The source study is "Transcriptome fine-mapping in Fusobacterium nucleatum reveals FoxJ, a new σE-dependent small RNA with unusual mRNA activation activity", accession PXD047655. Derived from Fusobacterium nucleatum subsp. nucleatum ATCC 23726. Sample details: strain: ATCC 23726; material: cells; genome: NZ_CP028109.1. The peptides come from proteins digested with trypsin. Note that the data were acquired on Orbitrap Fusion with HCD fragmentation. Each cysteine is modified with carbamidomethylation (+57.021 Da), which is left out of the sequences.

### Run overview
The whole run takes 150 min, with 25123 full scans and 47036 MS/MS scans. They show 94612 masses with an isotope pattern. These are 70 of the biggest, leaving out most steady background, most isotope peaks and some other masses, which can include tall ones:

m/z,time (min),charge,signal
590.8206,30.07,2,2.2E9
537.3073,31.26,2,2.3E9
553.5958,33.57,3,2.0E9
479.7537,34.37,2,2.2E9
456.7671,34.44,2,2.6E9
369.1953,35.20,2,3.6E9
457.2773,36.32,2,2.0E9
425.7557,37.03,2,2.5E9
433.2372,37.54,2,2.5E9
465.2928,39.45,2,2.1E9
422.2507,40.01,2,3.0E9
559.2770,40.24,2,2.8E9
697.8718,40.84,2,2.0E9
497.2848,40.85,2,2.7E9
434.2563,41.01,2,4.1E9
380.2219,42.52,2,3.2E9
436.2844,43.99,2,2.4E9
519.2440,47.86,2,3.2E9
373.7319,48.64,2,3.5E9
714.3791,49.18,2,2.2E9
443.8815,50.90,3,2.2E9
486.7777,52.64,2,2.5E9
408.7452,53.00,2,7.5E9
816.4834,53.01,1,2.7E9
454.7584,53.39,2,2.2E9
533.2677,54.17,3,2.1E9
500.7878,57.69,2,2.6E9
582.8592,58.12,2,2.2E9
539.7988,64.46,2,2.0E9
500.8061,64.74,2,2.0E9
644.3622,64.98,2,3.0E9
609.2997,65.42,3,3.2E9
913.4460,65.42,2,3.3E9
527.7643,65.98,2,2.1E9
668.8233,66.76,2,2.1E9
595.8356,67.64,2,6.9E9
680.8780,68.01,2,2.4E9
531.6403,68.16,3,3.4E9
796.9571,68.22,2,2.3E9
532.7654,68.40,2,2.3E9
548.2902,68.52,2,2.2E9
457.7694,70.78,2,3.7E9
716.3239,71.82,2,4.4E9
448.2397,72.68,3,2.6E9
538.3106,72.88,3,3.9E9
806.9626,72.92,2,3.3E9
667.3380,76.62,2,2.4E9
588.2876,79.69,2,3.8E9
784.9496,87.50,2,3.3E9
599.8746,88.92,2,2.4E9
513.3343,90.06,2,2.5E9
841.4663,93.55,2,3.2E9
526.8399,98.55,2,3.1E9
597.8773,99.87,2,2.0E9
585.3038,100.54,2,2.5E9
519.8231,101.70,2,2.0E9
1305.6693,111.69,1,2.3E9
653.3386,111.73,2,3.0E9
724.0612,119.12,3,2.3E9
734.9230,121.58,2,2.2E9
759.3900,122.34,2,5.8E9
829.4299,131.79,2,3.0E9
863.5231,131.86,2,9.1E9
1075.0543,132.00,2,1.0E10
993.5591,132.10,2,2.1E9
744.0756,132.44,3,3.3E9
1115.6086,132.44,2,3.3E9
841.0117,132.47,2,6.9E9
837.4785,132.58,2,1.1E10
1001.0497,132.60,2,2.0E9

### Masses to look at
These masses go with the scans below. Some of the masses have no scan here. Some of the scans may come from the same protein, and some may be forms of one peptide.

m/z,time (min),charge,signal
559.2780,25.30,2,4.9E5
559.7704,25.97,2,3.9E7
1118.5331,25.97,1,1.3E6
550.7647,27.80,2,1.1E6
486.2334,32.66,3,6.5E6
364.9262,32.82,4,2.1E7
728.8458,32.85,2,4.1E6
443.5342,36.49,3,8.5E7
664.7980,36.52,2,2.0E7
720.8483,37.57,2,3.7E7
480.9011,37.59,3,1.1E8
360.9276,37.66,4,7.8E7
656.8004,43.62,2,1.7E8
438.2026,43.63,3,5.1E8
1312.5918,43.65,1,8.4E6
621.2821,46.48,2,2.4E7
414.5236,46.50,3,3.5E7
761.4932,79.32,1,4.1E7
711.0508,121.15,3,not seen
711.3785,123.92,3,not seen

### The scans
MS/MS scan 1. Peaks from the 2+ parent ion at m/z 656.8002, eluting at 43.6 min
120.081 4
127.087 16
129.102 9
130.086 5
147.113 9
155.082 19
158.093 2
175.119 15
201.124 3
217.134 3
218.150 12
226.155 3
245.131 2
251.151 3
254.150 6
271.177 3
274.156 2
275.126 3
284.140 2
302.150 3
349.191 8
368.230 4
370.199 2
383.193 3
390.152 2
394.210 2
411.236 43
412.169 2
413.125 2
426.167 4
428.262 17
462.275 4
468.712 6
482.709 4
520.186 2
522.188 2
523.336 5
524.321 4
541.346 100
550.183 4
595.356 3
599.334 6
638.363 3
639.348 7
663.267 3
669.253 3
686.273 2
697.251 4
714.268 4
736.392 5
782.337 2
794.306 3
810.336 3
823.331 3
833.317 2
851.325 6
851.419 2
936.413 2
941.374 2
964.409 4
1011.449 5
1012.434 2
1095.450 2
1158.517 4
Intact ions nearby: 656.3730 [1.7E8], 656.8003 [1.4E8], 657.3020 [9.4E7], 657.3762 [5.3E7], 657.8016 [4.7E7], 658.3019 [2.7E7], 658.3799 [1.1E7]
Peak assignments: 147.113 y1+ +K | 218.150 y2+ +A | 349.191 y3+ +M | 462.275 y4+ +L | 599.334 y5+ +H | 736.392 y6+ +H | 851.419 y7+ +D | 1011.449 y8+ +C | 1158.517 y9+ +F | 155.082 b2+ +GP | 302.150 b3+ +F | 714.268 b6+ +CDH | 851.325 b7+ +H | 426.167 b7++ | 964.409 b8+ +L | 482.709 b8++ | 1095.450 b9+ +M | 129.102 y1-H2O+ | 130.086 y1-NH3+ | 201.124 y2-NH3+ | 284.140 b3-H2O+ | 833.317 b7-H2O+ | 127.087 a2+ | 274.156 a3+ | 686.273 a6+ | 823.331 a7+ | 936.413 a8+ | 390.152 int DHH | 413.125 int CDH | 520.186 int PFCD | 550.183 int CDHH | 794.306 int PFCDHH | 120.081 imm(F)
Top candidate: GPFCDHHLMAK (confidence 0.99)

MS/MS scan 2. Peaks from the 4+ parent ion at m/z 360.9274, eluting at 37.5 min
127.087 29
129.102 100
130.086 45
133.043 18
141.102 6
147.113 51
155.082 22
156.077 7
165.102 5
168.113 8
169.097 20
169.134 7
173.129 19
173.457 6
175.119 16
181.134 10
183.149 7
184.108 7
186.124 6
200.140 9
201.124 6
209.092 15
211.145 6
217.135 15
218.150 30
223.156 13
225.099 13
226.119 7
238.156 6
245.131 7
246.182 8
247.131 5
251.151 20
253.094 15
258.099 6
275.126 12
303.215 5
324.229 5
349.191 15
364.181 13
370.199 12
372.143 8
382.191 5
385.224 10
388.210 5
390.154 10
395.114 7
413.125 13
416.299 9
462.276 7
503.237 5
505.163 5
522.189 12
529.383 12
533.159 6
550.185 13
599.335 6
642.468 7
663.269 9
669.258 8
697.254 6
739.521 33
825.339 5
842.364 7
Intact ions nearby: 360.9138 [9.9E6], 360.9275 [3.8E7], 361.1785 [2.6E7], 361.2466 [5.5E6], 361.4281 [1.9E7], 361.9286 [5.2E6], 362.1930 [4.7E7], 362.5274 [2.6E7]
Relative to scan 1, this peptide measures about 128.09 Da heavier. The peaks in common include that scan's y1+, y2+, y3+, y4+ and y5+. Shifted by that mass: that scan's b6+ to 842.364 (b7+ here).
Peak assignments: 147.113 y1+ +K | 218.150 y2+ +A | 349.191 y3+ +M | 462.276 y4+ +L | 599.335 y5+ +H | 186.124 b2+ +KG | 842.364 b7+ | 129.102 y1-H2O+ | 130.086 y1-NH3+ | 200.140 y2-H2O+ | 201.124 y2-NH3+ | 168.113 b2-H2O+ | 169.097 b2-NH3+ | 825.339 b7-NH3+ | 382.191 int HLM | 388.210 int HHL | 390.154 int DHH | 413.125 int CDH | 503.237 int DHHL | 550.185 int CDHH | 133.043 imm(C(cam))
Top candidate: KGPFCDHHLMAK (confidence 0.99)

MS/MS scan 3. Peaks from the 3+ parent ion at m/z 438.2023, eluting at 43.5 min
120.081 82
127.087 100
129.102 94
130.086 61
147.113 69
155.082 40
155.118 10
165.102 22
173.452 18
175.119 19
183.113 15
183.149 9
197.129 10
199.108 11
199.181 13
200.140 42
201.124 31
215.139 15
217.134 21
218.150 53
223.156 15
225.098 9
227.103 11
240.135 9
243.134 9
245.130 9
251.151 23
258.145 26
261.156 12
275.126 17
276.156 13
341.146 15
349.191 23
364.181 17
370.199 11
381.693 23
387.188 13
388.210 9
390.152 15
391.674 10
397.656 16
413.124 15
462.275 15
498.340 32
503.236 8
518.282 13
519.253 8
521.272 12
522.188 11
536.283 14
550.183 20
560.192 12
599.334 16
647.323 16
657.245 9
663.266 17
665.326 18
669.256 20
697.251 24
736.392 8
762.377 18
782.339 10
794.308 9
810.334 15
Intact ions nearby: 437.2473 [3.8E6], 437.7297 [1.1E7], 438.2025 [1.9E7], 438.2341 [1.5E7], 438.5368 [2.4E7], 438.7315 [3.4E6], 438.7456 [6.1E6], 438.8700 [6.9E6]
The same neutral mass as scan 1, at another charge and at about the same time. The peaks in common include scan 1's b2+, y1+, y2+, y3+, y4+, y5+ and y6+.
Peak assignments: 147.113 y1+ +K | 218.150 y2+ +A | 349.191 y3+ +M | 462.275 y4+ +L | 599.334 y5+ +H | 736.392 y6+ +H | 155.082 b2+ +GP | 129.102 y1-H2O+ | 130.086 y1-NH3+ | 200.140 y2-H2O+ | 201.124 y2-NH3+ | 127.087 a2+ | 388.210 int HHL | 390.152 int DHH | 413.124 int CDH | 503.236 int DHHL | 519.253 int HHLM | 550.183 int CDHH | 560.192 int FCDH | 657.245 int PFCDH | 794.308 int PFCDHH | 120.081 imm(F)
Top candidate: GPFCDHHLMAK (confidence 0.99)

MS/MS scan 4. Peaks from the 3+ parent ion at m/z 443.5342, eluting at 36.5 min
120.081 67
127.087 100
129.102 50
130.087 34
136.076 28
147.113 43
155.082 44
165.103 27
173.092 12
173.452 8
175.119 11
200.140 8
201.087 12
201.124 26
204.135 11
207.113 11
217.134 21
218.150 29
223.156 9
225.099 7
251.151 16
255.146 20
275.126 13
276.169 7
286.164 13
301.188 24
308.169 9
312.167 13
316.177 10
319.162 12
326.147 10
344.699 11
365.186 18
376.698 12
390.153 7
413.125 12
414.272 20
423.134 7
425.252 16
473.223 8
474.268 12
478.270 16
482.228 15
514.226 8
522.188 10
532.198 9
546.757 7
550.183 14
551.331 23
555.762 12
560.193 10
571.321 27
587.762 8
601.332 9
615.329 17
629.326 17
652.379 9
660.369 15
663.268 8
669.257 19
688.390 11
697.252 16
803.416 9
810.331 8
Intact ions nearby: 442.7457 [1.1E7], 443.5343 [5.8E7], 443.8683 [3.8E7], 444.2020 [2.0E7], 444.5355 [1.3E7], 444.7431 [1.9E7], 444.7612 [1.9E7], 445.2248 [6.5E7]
Compared with scan 1, the neutral mass is about 15.99 Da heavier. The peaks in common include that scan's b2+, y1+ and y2+. Moved by the same mass: that scan's y3+ to 365.186, y4+ to 478.270, y5+ to 615.329.
Peak assignments: 147.113 y1+ +K | 218.150 y2+ +A | 365.186 y3+ +M[Oxidation] | 478.270 y4+ +L | 615.329 y5+ +H | 308.169 y5++ | 376.698 y6++ +H | 514.226 y8++ +CD | 587.762 y9++ +F | 155.082 b2+ +GP | 129.102 y1-H2O+ | 130.087 y1-NH3+ | 200.140 y2-H2O+ | 201.124 y2-NH3+ | 301.188 y3-CH4SO+ | 414.272 y4-CH4SO+ | 551.331 y5-CH4SO+ | 276.169 y5-CH4SO++ | 688.390 y6-CH4SO+ | 344.699 y6-CH4SO++ | 803.416 y7-CH4SO+ | 482.228 y8-CH4SO++ | 555.762 y9-CH4SO++ | 127.087 a2+ | 390.153 int DHH | 413.125 int CDH | 423.134 int FCD | 550.183 int CDHH | 560.193 int FCDH | 120.081 imm(F)
Top candidate: GPFCDHHLM[Oxidation]AK (confidence 0.99)

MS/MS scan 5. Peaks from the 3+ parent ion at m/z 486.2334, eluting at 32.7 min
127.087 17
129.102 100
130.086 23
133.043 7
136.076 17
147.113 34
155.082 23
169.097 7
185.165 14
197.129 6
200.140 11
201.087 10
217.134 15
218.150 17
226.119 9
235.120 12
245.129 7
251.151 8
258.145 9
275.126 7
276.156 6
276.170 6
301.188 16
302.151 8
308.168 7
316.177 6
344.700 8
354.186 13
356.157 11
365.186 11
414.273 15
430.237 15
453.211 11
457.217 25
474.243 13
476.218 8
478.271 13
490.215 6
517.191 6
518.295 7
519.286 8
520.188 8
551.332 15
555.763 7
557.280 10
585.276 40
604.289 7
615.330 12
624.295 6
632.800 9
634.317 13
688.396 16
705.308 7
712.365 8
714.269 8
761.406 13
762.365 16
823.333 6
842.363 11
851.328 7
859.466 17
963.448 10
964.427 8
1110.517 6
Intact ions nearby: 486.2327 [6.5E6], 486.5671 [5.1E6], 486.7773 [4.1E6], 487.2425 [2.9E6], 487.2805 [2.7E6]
Relative to scan 2, the neutral mass is about 16.00 Da heavier. The peaks in common include that scan's b7+, y1+ and y2+. Moved by the same mass: scan 2's y3+ to 365.186, y4+ to 478.271, y5+ to 615.330.
Peak assignments: 147.113 y1+ +K | 218.150 y2+ +A | 365.186 y3+ +M[Oxidation] | 478.271 y4+ +L | 615.330 y5+ +H | 308.168 y5++ | 705.308 b6+ | 842.363 b7+ +H | 490.215 b8++ +H | 129.102 y1-H2O+ | 130.086 y1-NH3+ | 200.140 y2-H2O+ | 301.188 y3-CH4SO+ | 414.273 y4-CH4SO+ | 551.332 y5-CH4SO+ | 276.170 y5-CH4SO++ | 963.448 y8-CH4SO+ | 1110.517 y9-CH4SO+ | 169.097 b2-NH3+ | 133.043 imm(C(cam))
Top candidate: KGPFCDHHLM[Oxidation]AK (confidence 0.99)

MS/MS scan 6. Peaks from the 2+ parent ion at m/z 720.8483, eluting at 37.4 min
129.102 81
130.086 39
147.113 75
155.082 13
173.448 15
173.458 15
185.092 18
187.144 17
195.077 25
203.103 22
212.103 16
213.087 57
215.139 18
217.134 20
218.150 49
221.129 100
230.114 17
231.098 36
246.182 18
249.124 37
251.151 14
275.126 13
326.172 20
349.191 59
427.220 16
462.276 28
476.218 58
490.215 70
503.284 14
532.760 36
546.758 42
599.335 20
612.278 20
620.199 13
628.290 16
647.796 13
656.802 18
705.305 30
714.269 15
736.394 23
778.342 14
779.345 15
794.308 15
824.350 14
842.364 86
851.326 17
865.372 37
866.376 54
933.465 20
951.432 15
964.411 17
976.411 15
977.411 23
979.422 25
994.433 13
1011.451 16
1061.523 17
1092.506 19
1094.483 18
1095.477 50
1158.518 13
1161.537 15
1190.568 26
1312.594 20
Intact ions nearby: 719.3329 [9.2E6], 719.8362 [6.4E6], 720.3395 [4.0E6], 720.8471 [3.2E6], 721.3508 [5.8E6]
The same neutral mass as scan 2, in a different charge state and at about the same time. Shared peaks include that scan's b7+, y1+, y2+, y3+, y4+ and y5+.
Peak assignments: 147.113 y1+ +K | 218.150 y2+ +A | 349.191 y3+ +M | 462.276 y4+ +L | 599.335 y5+ +H | 736.394 y6+ +H | 1011.451 y8+ +CD | 1158.518 y9+ +F | 628.290 y10++ +P | 1312.594 y11+ +G | 656.802 y11++ | 705.305 b6+ | 842.364 b7+ +H | 979.422 b8+ +H | 490.215 b8++ | 1092.506 b9+ +L | 546.758 b9++ | 612.278 b10++ +M | 647.796 b11++ +A | 129.102 y1-H2O+ | 130.086 y1-NH3+ | 994.433 y8-NH3+ | 824.350 b7-H2O+ | 951.432 a8+ | 794.308 int PFCDHH
Top candidate: KGPFCDHHLMAK (confidence 0.99)

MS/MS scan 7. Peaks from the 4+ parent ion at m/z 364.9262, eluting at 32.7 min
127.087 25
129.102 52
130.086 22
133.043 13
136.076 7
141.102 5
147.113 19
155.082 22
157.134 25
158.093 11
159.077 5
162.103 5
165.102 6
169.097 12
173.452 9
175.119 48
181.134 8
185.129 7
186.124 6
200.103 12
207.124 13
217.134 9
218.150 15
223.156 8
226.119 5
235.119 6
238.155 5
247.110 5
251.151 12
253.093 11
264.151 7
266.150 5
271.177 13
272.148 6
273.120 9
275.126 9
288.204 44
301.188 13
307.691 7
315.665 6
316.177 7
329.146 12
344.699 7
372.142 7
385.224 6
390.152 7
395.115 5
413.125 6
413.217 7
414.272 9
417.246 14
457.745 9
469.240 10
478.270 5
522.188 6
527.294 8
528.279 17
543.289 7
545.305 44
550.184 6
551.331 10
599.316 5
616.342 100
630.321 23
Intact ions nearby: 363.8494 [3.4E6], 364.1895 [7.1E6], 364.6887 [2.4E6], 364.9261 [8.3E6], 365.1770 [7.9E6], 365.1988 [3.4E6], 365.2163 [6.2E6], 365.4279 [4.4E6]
The same neutral mass as scan 5, at another charge and at about the same time. The peaks in common include that scan's y1+, y2+ and y4+.
Peak assignments: 147.113 y1+ +K | 218.150 y2+ +A | 478.270 y4+ +LM[Oxidation] | 186.124 b2+ +KG | 129.102 y1-H2O+ | 130.086 y1-NH3+ | 301.188 y3-CH4SO+ | 414.272 y4-CH4SO+ | 551.331 y5-CH4SO+ | 169.097 b2-NH3+ | 266.150 b3-NH3+ | 413.217 b4-NH3+ | 133.043 imm(C(cam))
Top candidate: KGPFCDHHLM[Oxidation]AK (confidence 0.90)

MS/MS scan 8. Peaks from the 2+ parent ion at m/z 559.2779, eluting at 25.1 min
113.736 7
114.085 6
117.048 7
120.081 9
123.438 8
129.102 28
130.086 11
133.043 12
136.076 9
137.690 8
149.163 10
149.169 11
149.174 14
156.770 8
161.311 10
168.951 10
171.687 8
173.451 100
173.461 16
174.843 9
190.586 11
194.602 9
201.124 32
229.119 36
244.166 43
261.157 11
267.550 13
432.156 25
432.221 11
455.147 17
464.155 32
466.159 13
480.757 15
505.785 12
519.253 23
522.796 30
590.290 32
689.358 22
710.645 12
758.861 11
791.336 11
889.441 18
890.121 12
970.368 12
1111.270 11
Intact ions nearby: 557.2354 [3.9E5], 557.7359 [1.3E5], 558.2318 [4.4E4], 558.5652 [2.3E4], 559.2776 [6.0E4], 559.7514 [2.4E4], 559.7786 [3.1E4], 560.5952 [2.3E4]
Peak assignments: 261.157 y2+ +NK | 432.221 y4+ +GN | 519.253 y5+ +S | 590.290 y6+ +A | 689.358 y7+ +V | 889.441 y9+ +EA | 229.119 b2+ +VE | 129.102 y1-H2O+ | 130.086 y1-NH3+ | 201.124 a2+
Top candidate: VEEAVASGNNK (confidence 0.99)

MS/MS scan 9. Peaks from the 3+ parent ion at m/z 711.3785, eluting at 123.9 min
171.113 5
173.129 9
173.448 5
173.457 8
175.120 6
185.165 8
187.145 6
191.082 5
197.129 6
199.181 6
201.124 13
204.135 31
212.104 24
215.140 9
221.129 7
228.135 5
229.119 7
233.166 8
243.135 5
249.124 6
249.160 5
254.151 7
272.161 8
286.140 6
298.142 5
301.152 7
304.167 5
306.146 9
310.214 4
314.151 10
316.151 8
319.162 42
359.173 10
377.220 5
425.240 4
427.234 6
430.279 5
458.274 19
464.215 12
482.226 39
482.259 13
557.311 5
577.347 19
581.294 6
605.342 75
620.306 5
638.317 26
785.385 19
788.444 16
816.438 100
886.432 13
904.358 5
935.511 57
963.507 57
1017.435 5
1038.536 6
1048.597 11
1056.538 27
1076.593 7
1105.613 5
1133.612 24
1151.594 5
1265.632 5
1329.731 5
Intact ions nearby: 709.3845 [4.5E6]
Peak assignments: 204.135 y2+ +GK | 319.162 y3+ +N[Deamidated] | 482.226 y4+ +Y | 581.294 y5+ +V | 638.317 y6+ +G | 785.385 y7+ +F | 886.432 y8+ +T | 1056.538 y10+ +GL | 458.274 b4+ | 605.342 b5+ +F | 816.438 b7+ +PN | 963.507 b8+ +F | 482.259 b8++ | 1076.593 b9+ +I | 1133.612 b10+ +G | 301.152 y3-H2O+ | 464.215 y4-H2O+ | 1038.536 y10-H2O+ | 221.129 b4-NH3++ | 1329.731 b12-H2O+ | 430.279 a4+ | 577.347 a5+ | 788.444 a7+ | 935.511 a8+ | 1048.597 a9+ | 1105.613 a10+ | 171.113 int IG | 187.145 int TI-CO | 197.129 int TI-H2O | 212.104 int PN | 215.140 int TI | 249.124 int TF | 254.151 int GLT-H2O | 272.161 int GLT | 304.167 int FGV | 306.146 int TFG | 359.173 int FPN
Top candidate: RSTIFPNFIGLTFGVYN[Deamidated]GK (confidence 0.99)

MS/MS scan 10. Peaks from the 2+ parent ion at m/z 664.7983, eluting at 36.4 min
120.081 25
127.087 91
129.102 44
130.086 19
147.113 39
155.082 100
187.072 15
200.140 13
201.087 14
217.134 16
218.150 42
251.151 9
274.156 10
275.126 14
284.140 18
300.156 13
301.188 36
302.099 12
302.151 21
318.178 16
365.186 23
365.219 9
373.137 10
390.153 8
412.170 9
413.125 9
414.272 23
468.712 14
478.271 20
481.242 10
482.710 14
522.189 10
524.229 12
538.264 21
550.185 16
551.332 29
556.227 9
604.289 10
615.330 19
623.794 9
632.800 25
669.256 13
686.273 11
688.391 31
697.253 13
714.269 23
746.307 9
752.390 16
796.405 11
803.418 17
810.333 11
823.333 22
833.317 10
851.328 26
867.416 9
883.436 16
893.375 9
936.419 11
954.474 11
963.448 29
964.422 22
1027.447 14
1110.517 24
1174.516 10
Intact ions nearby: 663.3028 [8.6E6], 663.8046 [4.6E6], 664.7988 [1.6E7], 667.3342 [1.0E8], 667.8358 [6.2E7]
The same neutral mass as scan 4, in a different charge state and at about the same time. The peaks in common include scan 4's b2+, y1+, y2+, y3+, y4+ and y5+.
Peak assignments: 147.113 y1+ +K | 218.150 y2+ +A | 365.186 y3+ +M[Oxidation] | 478.271 y4+ +L | 615.330 y5+ +H | 752.390 y6+ +H | 867.416 y7+ +D | 1027.447 y8+ +C | 1174.516 y9+ +F | 155.082 b2+ +GP | 302.151 b3+ +F | 714.269 b6+ +CDH | 851.328 b7+ +H | 482.710 b8++ +L | 556.227 b9++ +M[Oxidation] | 129.102 y1-H2O+ | 130.086 y1-NH3+ | 200.140 y2-H2O+ | 301.188 y3-CH4SO+ | 414.272 y4-CH4SO+ | 551.332 y5-CH4SO+ | 688.391 y6-CH4SO+ | 803.418 y7-CH4SO+ | 963.448 y8-CH4SO+ | 1110.517 y9-CH4SO+ | 284.140 b3-H2O+ | 833.317 b7-H2O+ | 127.087 a2+ | 274.156 a3+ | 686.273 a6+ | 823.333 a7+ | 632.800 parent-CH4SO++ | 251.151 int HL | 275.126 int HH | 390.153 int DHH | 413.125 int CDH | 550.185 int CDHH | 120.081 imm(F)
Top candidate: GPFCDHHLM[Oxidation]AK (confidence 0.99)

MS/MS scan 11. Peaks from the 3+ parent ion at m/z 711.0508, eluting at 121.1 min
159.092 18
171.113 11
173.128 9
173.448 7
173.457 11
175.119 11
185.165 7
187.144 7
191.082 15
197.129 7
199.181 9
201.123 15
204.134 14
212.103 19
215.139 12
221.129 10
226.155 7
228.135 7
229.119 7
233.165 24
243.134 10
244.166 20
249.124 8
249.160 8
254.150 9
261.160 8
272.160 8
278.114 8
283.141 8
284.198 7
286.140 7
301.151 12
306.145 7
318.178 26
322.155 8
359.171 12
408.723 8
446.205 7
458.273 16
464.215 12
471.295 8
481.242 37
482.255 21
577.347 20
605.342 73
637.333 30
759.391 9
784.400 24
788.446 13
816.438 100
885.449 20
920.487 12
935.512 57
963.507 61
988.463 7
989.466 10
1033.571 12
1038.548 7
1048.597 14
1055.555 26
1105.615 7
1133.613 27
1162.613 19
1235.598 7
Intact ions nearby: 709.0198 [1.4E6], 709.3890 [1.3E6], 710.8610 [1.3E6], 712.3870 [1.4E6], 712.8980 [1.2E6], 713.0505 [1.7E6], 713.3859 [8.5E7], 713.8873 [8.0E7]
Against scan 9, the neutral mass is about 0.98 Da lighter. The peaks in common include that scan's b4+, b5+, b7+, b8+, b8++, b10+ and y2+. Moved by the same mass: scan 9's y3+ to 318.178, y4+ to 481.242, y6+ to 637.333, y7+ to 784.400, y8+ to 885.449.
Peak assignments: 204.134 y2+ +GK | 318.178 y3+ +N | 481.242 y4+ +Y | 637.333 y6+ +GV | 784.400 y7+ +F | 885.449 y8+ +T | 1055.555 y10+ +GL | 458.273 b4+ | 605.342 b5+ +F | 816.438 b7+ +PN | 408.723 b7++ | 963.507 b8+ +F | 482.255 b8++ | 1133.613 b10+ +IG | 301.151 y3-NH3+ | 464.215 y4-NH3+ | 221.129 b4-NH3++ | 577.347 a5+ | 788.446 a7+ | 935.512 a8+ | 1105.615 a10+ | 171.113 int IG | 187.144 int TI-CO | 197.129 int TI-H2O | 212.103 int PN | 215.139 int TI | 233.165 int IF-CO | 249.124 int TF | 254.150 int GLT-H2O | 261.160 int IF | 272.160 int GLT | 278.114 int YN | 284.198 int IGL | 306.145 int TFG | 359.171 int FPN
Top candidate: RSTIFPNFIGLTFGVYNGK (confidence 0.99)

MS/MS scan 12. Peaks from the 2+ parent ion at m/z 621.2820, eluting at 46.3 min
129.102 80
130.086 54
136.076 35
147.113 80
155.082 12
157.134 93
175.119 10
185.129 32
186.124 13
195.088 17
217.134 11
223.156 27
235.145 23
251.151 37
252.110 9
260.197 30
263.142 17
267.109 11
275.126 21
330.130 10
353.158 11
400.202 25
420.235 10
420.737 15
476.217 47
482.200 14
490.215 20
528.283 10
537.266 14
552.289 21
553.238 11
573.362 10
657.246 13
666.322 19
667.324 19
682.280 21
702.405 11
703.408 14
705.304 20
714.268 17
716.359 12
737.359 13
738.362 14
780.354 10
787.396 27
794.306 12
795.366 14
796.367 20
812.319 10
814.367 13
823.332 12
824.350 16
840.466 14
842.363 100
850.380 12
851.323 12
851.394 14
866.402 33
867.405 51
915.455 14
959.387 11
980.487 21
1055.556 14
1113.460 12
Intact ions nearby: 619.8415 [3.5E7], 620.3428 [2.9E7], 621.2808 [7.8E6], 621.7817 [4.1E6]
Relative to scan 2, the neutral mass is about 199.13 Da lighter. Shared peaks include that scan's b2+ and b7+. Moved by the same mass: scan 2's y4+ to 263.142 (y2+ here), y5+ to 400.202 (y3+ here).
Peak assignments: 263.142 y2+ +LM | 400.202 y3+ +H | 537.266 y4+ +H | 812.319 y6+ +CD | 959.387 y7+ +F | 1113.460 y9+ +GP | 186.124 b2+ +KG | 705.304 b6+ | 353.158 b6++ | 842.363 b7+ +H | 490.215 b8++ +H | 794.306 y6-H2O+ | 824.350 b7-H2O+ | 814.367 a7+
Top candidate: KGPFCDHHLM (confidence 0.99)

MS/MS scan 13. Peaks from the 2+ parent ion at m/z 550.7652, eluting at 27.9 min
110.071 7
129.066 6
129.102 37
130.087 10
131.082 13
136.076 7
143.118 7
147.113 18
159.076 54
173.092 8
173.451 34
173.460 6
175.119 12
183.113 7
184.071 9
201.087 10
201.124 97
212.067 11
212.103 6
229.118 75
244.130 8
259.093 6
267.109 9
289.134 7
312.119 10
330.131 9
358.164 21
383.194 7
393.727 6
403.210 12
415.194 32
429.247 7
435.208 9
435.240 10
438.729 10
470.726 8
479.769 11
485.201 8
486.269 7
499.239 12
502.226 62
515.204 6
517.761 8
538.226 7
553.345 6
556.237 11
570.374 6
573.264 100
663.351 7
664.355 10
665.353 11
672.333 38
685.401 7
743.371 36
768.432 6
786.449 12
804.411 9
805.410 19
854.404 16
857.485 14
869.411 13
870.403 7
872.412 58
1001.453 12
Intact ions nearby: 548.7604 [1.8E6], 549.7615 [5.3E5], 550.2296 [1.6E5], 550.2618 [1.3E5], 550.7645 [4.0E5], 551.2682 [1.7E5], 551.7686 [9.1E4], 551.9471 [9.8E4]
Peak assignments: 147.113 y1+ +K | 244.130 y2+ +N[Ammonia-loss] | 415.194 y4+ +GN | 502.226 y5+ +S | 573.264 y6+ +A | 672.333 y7+ +V | 872.412 y9+ +EA | 1001.453 y10+ +E | 229.118 b2+ +VE | 358.164 b3+ +E | 129.102 y1-H2O+ | 130.087 y1-NH3+ | 485.201 y5-NH3+ | 556.237 y6-NH3+ | 854.404 y9-H2O+ | 201.124 a2+ | 131.082 int AS-CO | 159.076 int AS | 173.092 int EA-CO | 184.071 int NN[Ammonia-loss]-CO | 201.087 int EA | 212.067 int NN[Ammonia-loss] | 259.093 int EE | 312.119 int EEA-H2O | 330.131 int EEA
Top candidate: VEEAVASGNN[Ammonia-loss]K (confidence 0.45) or VEEAVASGN[Ammonia-loss]NK (confidence 0.30)
These differ only in where the modification sits.

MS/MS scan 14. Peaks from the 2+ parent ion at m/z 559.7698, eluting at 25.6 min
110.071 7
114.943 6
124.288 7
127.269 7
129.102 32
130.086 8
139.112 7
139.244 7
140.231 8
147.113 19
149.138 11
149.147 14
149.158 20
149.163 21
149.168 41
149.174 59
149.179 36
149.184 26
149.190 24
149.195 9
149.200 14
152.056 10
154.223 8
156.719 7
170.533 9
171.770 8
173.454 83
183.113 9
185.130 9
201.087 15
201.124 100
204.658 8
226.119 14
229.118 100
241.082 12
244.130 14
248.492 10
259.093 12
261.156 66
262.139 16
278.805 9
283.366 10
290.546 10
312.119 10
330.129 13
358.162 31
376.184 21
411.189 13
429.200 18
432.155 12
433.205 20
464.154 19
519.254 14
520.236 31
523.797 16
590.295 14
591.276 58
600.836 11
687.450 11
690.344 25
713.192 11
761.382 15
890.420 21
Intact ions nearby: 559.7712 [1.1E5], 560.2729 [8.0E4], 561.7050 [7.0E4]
Compared with scan 8, this peptide measures about 0.98 Da heavier. Recurring here: scan 8's b2+ and y2+. Moved by the same mass: scan 8's y4+ to 433.205, y5+ to 520.236, y6+ to 591.276, y7+ to 690.344, y9+ to 890.420.
Peak assignments: 147.113 y1+ +K | 261.156 y2+ +N | 376.184 y3+ +N[Deamidated] | 433.205 y4+ +G | 520.236 y5+ +S | 591.276 y6+ +A | 690.344 y7+ +V | 761.382 y8+ +A | 890.420 y9+ +E | 229.118 b2+ +VE | 358.162 b3+ +E | 429.200 b4+ +A | 129.102 y1-H2O+ | 130.086 y1-NH3+ | 244.130 y2-NH3+ | 411.189 b4-H2O+ | 201.124 a2+ | 201.087 int EA | 241.082 int EE-H2O | 259.093 int EE | 312.119 int EEA-H2O | 330.129 int EEA
Top candidate: VEEAVASGN[Deamidated]NK (confidence 0.85) or VEEAVASGNN[Deamidated]K (confidence 0.15)
These differ only in where the modification sits.

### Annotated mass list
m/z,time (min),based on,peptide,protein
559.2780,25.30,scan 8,VEEAVASGNNK,rpsS
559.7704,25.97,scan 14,VEEAVASGN[Deamidated]NK (site uncertain),rpsS
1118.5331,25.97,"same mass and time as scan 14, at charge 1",VEEAVASGN[Deamidated]NK (site uncertain),rpsS
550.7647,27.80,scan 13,VEEAVASGNN[Ammonia-loss]K (only a guess),"rpsS, if the peptide is right"
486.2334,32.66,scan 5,KGPFCDHHLM[Oxidation]AK,rpsS
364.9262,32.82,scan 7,KGPFCDHHLM[Oxidation]AK,rpsS
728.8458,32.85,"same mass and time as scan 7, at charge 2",KGPFCDHHLM[Oxidation]AK,rpsS
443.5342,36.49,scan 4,GPFCDHHLM[Oxidation]AK,rpsS
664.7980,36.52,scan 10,GPFCDHHLM[Oxidation]AK,rpsS
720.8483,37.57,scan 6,KGPFCDHHLMAK,rpsS
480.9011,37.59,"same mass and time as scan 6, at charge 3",KGPFCDHHLMAK,rpsS
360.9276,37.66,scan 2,KGPFCDHHLMAK,rpsS
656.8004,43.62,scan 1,GPFCDHHLMAK,rpsS
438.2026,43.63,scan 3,GPFCDHHLMAK,rpsS
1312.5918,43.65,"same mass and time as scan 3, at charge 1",GPFCDHHLMAK,rpsS
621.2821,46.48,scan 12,KGPFCDHHLM,rpsS
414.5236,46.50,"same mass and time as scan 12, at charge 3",KGPFCDHHLM,rpsS
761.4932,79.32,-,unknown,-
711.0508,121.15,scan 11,RSTIFPNFIGLTFGVYNGK,rpsS
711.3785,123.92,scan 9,RSTIFPNFIGLTFGVYN[Deamidated]GK,rpsS

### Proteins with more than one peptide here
- Scans 1, 2, 3, 4, 5, 6, 7, 8, 9, 10, 11, 12 and 14: 5 peptides of Small ribosomal subunit protein uS19 (rpsS, Q8RIF9). These scans cover residues 7-29 and 38-56 of its 91 residues. Scan 13 may belong here too.